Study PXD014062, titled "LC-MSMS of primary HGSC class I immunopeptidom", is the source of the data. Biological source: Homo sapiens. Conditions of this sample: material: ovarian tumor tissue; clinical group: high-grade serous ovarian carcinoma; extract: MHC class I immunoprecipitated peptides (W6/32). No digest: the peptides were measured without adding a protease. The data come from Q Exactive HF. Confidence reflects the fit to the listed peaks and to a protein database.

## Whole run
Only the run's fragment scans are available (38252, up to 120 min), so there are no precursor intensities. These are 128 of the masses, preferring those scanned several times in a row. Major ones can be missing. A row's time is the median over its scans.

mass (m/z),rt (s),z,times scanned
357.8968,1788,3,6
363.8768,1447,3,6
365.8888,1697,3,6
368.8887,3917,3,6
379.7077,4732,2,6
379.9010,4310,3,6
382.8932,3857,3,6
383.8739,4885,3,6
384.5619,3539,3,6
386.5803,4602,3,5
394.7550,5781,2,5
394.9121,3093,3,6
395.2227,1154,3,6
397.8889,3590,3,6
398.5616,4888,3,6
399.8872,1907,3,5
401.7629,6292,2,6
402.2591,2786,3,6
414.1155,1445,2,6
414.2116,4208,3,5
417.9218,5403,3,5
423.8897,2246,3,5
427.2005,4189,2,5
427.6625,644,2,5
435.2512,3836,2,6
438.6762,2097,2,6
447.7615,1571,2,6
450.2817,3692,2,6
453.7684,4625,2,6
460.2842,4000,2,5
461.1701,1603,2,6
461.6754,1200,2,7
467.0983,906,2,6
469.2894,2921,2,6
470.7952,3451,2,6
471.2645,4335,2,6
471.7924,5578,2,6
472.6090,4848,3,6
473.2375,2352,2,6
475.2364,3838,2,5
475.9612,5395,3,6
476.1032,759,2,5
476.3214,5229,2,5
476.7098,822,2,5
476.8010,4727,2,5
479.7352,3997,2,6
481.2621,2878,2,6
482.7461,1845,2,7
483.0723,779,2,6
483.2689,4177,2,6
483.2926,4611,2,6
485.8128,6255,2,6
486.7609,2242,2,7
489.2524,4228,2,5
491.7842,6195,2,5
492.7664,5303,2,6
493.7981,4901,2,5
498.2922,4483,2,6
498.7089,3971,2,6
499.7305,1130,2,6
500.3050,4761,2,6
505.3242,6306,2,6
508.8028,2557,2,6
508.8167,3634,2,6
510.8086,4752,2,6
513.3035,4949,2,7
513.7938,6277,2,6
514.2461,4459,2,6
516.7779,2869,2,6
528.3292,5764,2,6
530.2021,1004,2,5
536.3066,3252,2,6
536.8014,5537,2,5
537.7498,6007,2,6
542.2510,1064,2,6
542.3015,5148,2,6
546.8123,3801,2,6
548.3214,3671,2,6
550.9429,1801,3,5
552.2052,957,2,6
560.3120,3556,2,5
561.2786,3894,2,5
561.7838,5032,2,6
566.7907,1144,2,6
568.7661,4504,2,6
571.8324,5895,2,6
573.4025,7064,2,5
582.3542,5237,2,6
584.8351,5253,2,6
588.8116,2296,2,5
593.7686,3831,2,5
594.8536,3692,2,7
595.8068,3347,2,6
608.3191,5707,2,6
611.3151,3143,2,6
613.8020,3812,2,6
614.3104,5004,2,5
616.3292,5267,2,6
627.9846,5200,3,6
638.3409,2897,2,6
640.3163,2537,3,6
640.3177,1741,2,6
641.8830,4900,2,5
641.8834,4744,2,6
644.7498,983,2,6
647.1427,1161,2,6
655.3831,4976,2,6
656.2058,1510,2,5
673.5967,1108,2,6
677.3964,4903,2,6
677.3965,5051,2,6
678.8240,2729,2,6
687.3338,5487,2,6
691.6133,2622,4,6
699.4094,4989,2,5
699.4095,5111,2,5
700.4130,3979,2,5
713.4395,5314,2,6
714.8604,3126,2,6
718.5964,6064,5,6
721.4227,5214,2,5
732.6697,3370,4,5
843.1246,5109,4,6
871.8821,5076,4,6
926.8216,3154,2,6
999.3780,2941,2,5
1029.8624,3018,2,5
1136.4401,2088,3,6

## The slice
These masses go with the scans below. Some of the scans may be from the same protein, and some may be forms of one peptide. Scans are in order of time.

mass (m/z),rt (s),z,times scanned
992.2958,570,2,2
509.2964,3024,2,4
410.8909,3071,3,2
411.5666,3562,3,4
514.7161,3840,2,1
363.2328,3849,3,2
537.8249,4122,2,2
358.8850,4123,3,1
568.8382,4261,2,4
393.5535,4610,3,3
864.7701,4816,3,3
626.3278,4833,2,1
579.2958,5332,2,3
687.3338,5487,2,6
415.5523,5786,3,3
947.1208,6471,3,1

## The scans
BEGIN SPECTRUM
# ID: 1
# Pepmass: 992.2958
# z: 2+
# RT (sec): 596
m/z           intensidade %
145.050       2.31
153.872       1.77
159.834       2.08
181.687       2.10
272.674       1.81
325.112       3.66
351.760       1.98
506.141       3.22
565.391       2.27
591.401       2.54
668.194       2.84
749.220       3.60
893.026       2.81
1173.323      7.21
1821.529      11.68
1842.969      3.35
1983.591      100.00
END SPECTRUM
Identified fragments: no ion series assigned
Top candidate: unknown

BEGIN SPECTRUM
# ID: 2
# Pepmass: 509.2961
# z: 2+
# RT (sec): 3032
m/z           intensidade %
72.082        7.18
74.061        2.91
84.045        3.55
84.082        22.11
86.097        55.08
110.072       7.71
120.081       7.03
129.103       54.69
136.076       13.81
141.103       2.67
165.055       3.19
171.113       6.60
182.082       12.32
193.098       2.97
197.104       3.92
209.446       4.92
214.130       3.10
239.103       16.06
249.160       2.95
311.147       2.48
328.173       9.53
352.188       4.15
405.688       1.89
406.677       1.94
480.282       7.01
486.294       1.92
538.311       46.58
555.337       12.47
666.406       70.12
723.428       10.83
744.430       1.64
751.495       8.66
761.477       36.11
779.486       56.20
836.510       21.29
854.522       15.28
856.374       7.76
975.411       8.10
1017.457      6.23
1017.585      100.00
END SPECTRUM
Identified fragments: 1017.585 -> parent | 666.406 -> b6 | 779.486 -> b7 | 86.097 -> L/I immonium | 538.311 -> b5 | 761.477 -> b7-H2O | 84.082 -> K-NH3 immonium | 836.510 -> b8 | 239.103 -> y2 | 136.076 -> Y immonium | 182.082 -> y1 | 328.173 -> b3 | 751.495 -> a7 | 480.282 -> y4 | 171.113 -> internal IG | 352.188 -> y3 | 197.104 -> b2-NH3 | 214.130 -> b2 | 311.147 -> b3-NH3
Top candidate: GRNPIKIGY - confident
Source protein: Putative RNA-binding protein 15B (RBM15B, Q8NDT2)

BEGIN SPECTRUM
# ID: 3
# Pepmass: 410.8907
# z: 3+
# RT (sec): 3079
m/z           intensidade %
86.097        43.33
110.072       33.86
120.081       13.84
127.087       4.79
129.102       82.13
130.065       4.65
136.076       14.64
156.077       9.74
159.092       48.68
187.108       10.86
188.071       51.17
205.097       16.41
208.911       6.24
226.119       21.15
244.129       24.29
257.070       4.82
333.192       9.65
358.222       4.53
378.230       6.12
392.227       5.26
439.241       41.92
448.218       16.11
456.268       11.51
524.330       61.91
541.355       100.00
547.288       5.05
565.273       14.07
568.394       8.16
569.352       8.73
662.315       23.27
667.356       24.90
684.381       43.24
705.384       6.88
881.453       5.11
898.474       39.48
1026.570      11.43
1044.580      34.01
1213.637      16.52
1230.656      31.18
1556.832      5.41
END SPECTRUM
Identified fragments: 541.355 -> a5 | 159.092 -> W immonium | 86.097 -> L/I immonium | 684.381 -> b6 | 439.241 -> b4-NH3 | 898.474 -> b8 | 1230.656 -> parent | 667.356 -> b6-NH3 | 662.315 -> y5 | 205.097 -> y1 | 448.218 -> y3 | 456.268 -> b4 | 1026.570 -> b9 | 333.192 -> y2 | 569.352 -> b5 | 392.227 -> b7^2 | 881.453 -> b8-NH3 | 547.288 -> y4
Top candidate: KRNGIDVDKW - confident
Source protein: Deoxynucleoside triphosphate triphosphohydrolase SAMHD1 (SAMHD1, Q9Y3Z3)

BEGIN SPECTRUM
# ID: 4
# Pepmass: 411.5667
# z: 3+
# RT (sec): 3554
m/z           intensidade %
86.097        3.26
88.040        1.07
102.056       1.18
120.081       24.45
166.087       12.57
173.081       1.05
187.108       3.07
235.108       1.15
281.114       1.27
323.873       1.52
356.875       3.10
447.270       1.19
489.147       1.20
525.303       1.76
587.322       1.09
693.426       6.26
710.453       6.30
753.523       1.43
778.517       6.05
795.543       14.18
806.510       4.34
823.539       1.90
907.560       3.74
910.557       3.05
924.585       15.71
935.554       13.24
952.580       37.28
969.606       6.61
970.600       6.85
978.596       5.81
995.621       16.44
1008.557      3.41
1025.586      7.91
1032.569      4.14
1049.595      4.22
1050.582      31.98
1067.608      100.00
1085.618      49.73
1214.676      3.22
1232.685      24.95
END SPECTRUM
Identified fragments: 1067.608 -> b8 | 952.580 -> b7 | 1050.582 -> b8-NH3 | 1232.685 -> parent | 120.081 -> F immonium | 924.585 -> a7 | 795.543 -> a6 | 935.554 -> b7-NH3 | 166.087 -> y1 | 710.453 -> b5 | 693.426 -> b5-NH3 | 806.510 -> b6-NH3 | 1049.595 -> b8-H2O | 86.097 -> L/I immonium | 823.539 -> b6 | 525.303 -> b8-H2O^2 | 281.114 -> y2 | 102.056 -> E immonium | 88.040 -> D immonium
Top candidate: RRRLQIEDF - confident
Source protein: NADH dehydrogenase [ubiquinone] 1 alpha subcomplex subunit 13 (NDUFA13, Q9P0J0)

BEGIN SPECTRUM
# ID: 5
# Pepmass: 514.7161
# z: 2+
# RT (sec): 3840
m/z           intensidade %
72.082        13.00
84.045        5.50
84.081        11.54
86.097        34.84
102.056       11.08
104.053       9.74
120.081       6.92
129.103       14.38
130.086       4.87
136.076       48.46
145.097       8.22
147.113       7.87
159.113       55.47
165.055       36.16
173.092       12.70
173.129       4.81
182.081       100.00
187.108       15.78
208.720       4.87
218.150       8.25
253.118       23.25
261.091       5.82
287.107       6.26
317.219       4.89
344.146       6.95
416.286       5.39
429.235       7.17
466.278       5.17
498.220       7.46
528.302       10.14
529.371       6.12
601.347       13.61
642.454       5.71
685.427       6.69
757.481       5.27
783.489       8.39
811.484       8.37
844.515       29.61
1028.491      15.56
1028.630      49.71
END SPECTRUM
Identified fragments: 182.081 -> y1 | 136.076 -> Y immonium | 86.097 -> L/I immonium | 253.118 -> y2 | 173.092 -> b2 | 102.056 -> E immonium | 104.053 -> M immonium | 145.097 -> a2 | 498.220 -> b5-H2O | 344.146 -> internal IDD | 84.045 -> E-H2O immonium
Top candidate: TAIDDMEAY - probable
Source protein: Deoxynucleoside triphosphate triphosphohydrolase SAMHD1 (SAMHD1, Q9Y3Z3)

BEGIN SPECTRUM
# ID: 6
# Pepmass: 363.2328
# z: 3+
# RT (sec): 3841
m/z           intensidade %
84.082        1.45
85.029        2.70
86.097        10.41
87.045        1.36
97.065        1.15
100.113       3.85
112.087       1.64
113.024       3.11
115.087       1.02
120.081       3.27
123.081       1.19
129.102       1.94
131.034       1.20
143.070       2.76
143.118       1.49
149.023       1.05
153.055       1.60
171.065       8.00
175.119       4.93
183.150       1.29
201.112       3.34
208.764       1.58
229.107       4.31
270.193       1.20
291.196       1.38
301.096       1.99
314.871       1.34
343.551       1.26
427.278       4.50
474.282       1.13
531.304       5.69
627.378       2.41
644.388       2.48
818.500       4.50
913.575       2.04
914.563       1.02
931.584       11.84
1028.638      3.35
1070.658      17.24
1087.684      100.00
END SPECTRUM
Identified fragments: 1087.684 -> parent | 931.584 -> y8 | 86.097 -> L/I immonium | 531.304 -> b5 | 175.119 -> y1 | 427.278 -> y3-NH3 | 818.500 -> y7 | 120.081 -> F immonium | 644.388 -> b6 | 913.575 -> b8 | 112.087 -> R-NH3 immonium | 270.193 -> b2 | 474.282 -> b4 | 914.563 -> y8-NH3
Top candidate: RLFGGLLRR - confident
Source protein: Cartilage-associated protein (CRTAP, O75718)

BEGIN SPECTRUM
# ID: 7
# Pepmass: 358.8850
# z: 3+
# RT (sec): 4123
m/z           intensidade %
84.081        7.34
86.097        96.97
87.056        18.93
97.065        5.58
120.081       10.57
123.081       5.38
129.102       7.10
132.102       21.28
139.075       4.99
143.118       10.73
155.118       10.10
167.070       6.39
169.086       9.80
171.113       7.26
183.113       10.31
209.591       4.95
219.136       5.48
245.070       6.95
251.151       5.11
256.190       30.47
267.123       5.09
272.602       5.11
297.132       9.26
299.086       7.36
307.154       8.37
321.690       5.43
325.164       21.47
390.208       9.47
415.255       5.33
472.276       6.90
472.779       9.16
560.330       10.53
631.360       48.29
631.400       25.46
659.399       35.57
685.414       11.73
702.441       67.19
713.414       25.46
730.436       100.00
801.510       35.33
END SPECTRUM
Identified fragments: 730.436 -> b6 | 86.097 -> L/I immonium | 702.441 -> a6 | 659.399 -> b5 | 631.400 -> a5 | 713.414 -> b6-NH3 | 132.102 -> y1 | 87.056 -> N immonium | 143.118 -> internal VA-CO | 120.081 -> F immonium | 560.330 -> b4 | 84.081 -> K-NH3 immonium | 171.113 -> internal VA | 472.276 -> b8^2 | 321.690 -> b5-NH3^2 | 415.255 -> b7^2
Top candidate: KRFQVAVNL - confident
Source protein: E3 ubiquitin-protein ligase TRIM4 (TRIM4, Q9C037)

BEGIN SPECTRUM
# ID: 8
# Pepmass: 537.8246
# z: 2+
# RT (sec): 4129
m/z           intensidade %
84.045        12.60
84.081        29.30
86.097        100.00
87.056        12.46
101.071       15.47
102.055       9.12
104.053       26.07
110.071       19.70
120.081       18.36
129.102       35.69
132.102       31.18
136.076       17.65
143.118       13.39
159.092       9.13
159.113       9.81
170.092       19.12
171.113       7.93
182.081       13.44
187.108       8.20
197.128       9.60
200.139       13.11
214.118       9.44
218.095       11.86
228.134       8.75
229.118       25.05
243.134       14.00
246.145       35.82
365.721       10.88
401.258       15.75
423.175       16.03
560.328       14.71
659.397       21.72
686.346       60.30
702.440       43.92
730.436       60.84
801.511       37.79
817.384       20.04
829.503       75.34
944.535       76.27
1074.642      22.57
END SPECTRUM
Same neutral mass as scan 7, in a different charge state and at about the same time. The peaks in common include scan 7's b4, b5, b6 and y1.
Identified fragments: 86.097 -> L/I immonium | 829.503 -> b7 | 730.436 -> b6 | 702.440 -> a6 | 801.511 -> a7 | 246.145 -> y2 | 132.102 -> y1 | 84.081 -> K-NH3 immonium | 229.118 -> y2-NH3 | 1074.642 -> parent | 659.397 -> b5 | 120.081 -> F immonium | 101.071 -> Q immonium | 560.328 -> b4 | 84.045 -> Q-NH3 immonium | 87.056 -> N immonium | 365.721 -> b6^2 | 228.134 -> y2-H2O
Top candidate: KRFQVAVNL - confident
Source protein: E3 ubiquitin-protein ligase TRIM4 (TRIM4, Q9C037)

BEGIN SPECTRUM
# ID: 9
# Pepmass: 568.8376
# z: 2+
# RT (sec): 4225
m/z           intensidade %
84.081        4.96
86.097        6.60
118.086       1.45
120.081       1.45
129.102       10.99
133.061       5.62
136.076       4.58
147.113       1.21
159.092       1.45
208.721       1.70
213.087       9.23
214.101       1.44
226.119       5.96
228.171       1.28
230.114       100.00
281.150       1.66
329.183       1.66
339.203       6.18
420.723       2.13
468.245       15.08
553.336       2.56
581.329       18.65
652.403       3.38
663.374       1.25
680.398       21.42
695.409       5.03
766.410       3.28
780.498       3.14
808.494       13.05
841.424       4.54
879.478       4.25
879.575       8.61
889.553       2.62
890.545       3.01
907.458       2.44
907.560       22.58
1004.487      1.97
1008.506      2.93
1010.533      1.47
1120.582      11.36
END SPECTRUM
Identified fragments: 230.114 -> y2 | 907.560 -> b8 | 680.398 -> internal PQLEIV | 581.329 -> internal PQLEI | 468.245 -> internal PQLE | 808.494 -> b7 | 213.087 -> y2-NH3 | 86.097 -> L/I immonium | 339.203 -> b6-H2O^2 | 226.119 -> internal PQ | 133.061 -> y1 | 695.409 -> b6 | 84.081 -> K-NH3 immonium | 780.498 -> a7 | 889.553 -> b8-H2O | 329.183 -> y3 | 228.171 -> b2
Top candidate: KVPQLEIVPN - confident
Source protein: Alpha-S1-casein (CSN1S1, P02662, Bos taurus), a common contaminant

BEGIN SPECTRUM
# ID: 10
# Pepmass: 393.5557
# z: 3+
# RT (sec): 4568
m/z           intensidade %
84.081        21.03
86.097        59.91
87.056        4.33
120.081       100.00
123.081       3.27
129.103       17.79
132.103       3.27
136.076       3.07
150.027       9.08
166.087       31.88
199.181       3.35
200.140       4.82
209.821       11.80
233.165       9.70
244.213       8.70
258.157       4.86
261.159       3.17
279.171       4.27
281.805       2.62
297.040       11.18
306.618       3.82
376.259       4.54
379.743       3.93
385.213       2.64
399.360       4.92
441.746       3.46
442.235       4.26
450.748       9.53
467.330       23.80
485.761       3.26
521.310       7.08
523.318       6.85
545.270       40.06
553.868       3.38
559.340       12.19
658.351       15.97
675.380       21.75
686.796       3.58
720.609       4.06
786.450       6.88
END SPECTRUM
Identified fragments: 120.081 -> F immonium | 86.097 -> L/I immonium | 545.270 -> b5 | 166.087 -> y1 | 84.081 -> K-NH3 immonium | 658.351 -> b6 | 450.748 -> b8^2 | 521.310 -> y4 | 786.450 -> b7 | 258.157 -> b2 | 87.056 -> N immonium | 279.171 -> y2 | 442.235 -> b8-NH3^2 | 441.746 -> b8-H2O^2 | 261.159 -> y4^2 | 385.213 -> b7-NH3^2
Top candidate: TRATDLKNLF - confident
Source protein: Scaffold attachment factor B1 (SAFB, Q15424) (or a close relative)

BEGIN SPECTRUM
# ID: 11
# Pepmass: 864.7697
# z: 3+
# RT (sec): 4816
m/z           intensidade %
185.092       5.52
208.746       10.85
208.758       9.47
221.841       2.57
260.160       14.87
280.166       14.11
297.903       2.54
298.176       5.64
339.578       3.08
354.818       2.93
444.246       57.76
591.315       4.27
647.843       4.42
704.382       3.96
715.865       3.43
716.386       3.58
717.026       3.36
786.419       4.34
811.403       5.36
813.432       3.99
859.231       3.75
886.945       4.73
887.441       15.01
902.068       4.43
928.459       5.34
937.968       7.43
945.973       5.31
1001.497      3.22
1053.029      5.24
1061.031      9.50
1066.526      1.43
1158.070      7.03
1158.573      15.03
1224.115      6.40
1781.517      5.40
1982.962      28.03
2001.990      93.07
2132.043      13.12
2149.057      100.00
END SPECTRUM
Identified fragments: 2149.057 -> b19 | 2001.990 -> b18 | 444.246 -> y4 | 1158.573 -> b21-H2O^2 M+1 | 260.160 -> y2 | 280.166 -> internal PSL-H2O | 2132.043 -> b19-NH3 | 1158.070 -> b21-H2O^2 | 298.176 -> internal PSL | 185.092 -> b2-H2O | 928.459 -> b17-H2O^2 | 886.945 -> b16^2 | 647.843 -> b12^2 | 591.315 -> y5 | 704.382 -> b13^2 | 1001.497 -> b18^2 | 1066.526 -> b19-NH3^2
Top candidate: TTTRKTPQGPPEIYSDTQFPSLQ - probable
Source protein: Protein CDV3 homolog (CDV3, Q9UKY7)

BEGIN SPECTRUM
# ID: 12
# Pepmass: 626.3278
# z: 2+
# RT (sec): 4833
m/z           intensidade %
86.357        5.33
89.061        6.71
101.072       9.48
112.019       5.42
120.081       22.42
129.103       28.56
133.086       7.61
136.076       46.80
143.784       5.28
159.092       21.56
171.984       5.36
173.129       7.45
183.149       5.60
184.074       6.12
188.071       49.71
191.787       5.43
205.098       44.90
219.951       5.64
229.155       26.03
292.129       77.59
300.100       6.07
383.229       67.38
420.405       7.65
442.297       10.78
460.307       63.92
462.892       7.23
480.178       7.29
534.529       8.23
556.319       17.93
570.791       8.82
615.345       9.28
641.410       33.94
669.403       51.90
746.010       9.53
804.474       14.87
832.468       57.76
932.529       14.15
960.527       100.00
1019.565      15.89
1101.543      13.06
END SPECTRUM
Identified fragments: 960.527 -> b8 | 292.129 -> y2 | 832.468 -> b7 | 669.403 -> b6 | 136.076 -> Y immonium | 205.098 -> y1 | 641.410 -> a6 | 159.092 -> W immonium | 556.319 -> b5 | 804.474 -> a7 | 932.529 -> a8 | 101.072 -> Q immonium
Top candidate: TRLGQIYQSW - confident
Source protein: Protein RER1 (RER1, O15258)

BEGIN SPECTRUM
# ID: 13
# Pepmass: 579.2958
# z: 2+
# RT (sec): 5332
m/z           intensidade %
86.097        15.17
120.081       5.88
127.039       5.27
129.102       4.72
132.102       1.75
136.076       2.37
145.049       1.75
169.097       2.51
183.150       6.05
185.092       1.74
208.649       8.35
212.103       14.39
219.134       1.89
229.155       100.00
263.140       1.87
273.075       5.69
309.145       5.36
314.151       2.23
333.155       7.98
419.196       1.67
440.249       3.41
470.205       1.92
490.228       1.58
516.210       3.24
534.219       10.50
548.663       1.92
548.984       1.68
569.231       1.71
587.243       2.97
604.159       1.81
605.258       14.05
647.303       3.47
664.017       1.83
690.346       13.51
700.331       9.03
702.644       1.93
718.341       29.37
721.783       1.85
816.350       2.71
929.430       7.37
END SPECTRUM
Identified fragments: 229.155 -> y2 | 718.341 -> b7 | 86.097 -> L/I immonium | 212.103 -> internal PN | 605.258 -> b6 | 690.346 -> a7 | 534.219 -> internal PSFSD | 700.331 -> b7-H2O | 929.430 -> b9 | 120.081 -> F immonium | 647.303 -> internal PSFSDI | 440.249 -> y4 | 587.243 -> b6-H2O | 169.097 -> b2 | 132.102 -> y1 | 185.092 -> internal PS | 419.196 -> internal PSFS | 490.228 -> b5
Top candidate: APSFSDIPNPI - confident
Source protein: Alpha-S1-casein (CSN1S1, P02662, Bos taurus), a common contaminant

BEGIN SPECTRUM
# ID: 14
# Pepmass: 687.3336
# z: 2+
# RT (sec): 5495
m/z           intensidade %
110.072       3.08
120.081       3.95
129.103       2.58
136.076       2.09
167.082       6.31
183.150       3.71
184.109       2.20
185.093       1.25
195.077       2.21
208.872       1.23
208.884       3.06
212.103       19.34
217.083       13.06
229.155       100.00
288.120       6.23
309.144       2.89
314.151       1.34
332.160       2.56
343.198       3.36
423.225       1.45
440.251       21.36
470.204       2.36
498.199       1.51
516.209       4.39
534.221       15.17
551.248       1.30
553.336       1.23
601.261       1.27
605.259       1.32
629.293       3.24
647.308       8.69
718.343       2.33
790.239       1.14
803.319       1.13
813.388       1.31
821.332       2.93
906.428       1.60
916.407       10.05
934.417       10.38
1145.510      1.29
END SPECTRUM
Against scan 13, this peptide measures about 216.08 Da heavier. Shared peaks include that scan's y2 and y4. Shifted by that mass: that scan's b6 to 821.332 (b8 here), b7 to 934.417 (b9 here), b9 to 1145.510 (b11 here).
Identified fragments: 229.155 -> y2 | 440.251 -> y4 | 212.103 -> internal PN | 534.221 -> internal PSFSD | 217.083 -> b2 | 934.417 -> b9 | 916.407 -> b9-H2O | 647.308 -> internal PSFSDI | 167.082 -> internal PS-H2O | 288.120 -> b3 | 120.081 -> F immonium | 343.198 -> y3 | 821.332 -> b8 | 332.160 -> internal PSF | 184.109 -> internal PN-CO | 906.428 -> a9 | 423.225 -> y4-NH3 | 314.151 -> internal PSF-H2O | 1145.510 -> b11 | 601.261 -> b6-H2O | 185.093 -> internal PS | 553.336 -> y5 | 803.319 -> b8-H2O
Top candidate: TDAPSFSDIPNPI - confident
Source protein: Alpha-S1-casein (CSN1S1, P02662, Bos taurus), a common contaminant

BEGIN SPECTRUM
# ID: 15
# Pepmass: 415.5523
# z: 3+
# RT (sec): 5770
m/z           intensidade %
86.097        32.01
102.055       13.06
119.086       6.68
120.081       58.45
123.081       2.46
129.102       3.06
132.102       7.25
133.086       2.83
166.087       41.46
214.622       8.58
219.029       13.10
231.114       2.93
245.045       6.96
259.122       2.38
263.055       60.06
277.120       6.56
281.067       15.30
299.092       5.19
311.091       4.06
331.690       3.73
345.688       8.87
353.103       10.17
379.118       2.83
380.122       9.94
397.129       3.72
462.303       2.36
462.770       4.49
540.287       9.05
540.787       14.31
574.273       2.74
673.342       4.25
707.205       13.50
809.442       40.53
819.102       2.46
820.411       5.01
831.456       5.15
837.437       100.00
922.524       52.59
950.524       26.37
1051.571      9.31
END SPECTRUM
Identified fragments: 837.437 -> b6 | 120.081 -> F immonium | 922.524 -> a7 | 166.087 -> y1 | 809.442 -> a6 | 86.097 -> L/I immonium | 950.524 -> b7 | 102.055 -> E immonium | 540.287 -> b8^2 | 345.688 -> b5^2 | 214.622 -> b3^2 | 277.120 -> y2-H2O | 820.411 -> b6-NH3 | 673.342 -> b5-NH3 | 574.273 -> b4-NH3
Top candidate: RRDYVFIEF - confident
Source protein: Prostaglandin E synthase 3 (PTGES3, Q15185)

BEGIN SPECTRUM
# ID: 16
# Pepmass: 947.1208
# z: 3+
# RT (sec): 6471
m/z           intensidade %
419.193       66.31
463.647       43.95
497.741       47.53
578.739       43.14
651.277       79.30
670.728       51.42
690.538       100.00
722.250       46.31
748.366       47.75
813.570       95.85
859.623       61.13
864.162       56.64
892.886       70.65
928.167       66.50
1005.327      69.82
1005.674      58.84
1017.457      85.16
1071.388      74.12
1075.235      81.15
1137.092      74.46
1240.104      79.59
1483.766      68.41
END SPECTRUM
Identified fragments: no ion series assigned
Top candidate: unidentified

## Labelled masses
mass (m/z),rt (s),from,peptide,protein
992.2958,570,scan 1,unassigned,-
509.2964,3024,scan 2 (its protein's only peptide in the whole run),GRNPIKIGY,RBM15B (rests on one peptide)
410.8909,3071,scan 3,KRNGIDVDKW,SAMHD1
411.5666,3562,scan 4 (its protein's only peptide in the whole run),RRRLQIEDF,NDUFA13 (rests on one peptide)
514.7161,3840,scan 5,TAIDDMEAY,SAMHD1
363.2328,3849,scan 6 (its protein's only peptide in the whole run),RLFGGLLRR,CRTAP (rests on one peptide)
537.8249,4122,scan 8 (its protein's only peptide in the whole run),KRFQVAVNL,TRIM4 (rests on one peptide)
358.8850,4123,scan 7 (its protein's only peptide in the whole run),KRFQVAVNL,TRIM4 (rests on one peptide)
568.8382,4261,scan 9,KVPQLEIVPN,"CSN1S1 of Bos taurus, a contaminant"
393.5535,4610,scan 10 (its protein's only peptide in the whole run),TRATDLKNLF,SAFB (or a close relative) (rests on one peptide)
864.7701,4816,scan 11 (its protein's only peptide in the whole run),TTTRKTPQGPPEIYSDTQFPSLQ,CDV3 (rests on one peptide)
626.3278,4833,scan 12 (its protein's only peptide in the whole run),TRLGQIYQSW,RER1 (rests on one peptide)
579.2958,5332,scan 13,APSFSDIPNPI,"CSN1S1 of Bos taurus, a contaminant"
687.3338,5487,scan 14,TDAPSFSDIPNPI,"CSN1S1 of Bos taurus, a contaminant"
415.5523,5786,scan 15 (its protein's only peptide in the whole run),RRDYVFIEF,PTGES3 (rests on one peptide)
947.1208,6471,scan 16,unassigned,-

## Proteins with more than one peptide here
- Scans 3 and 5: 2 peptides of Deoxynucleoside triphosphate triphosphohydrolase SAMHD1 (SAMHD1, Q9Y3Z3). These scans cover residues 304-313 and 411-419 of its 626 residues.
- Scans 9, 13 and 14: 3 peptides of Alpha-S1-casein (CSN1S1, P02662, Bos taurus), a common contaminant. These scans cover residues 120-129 and 189-201 of its 214 residues.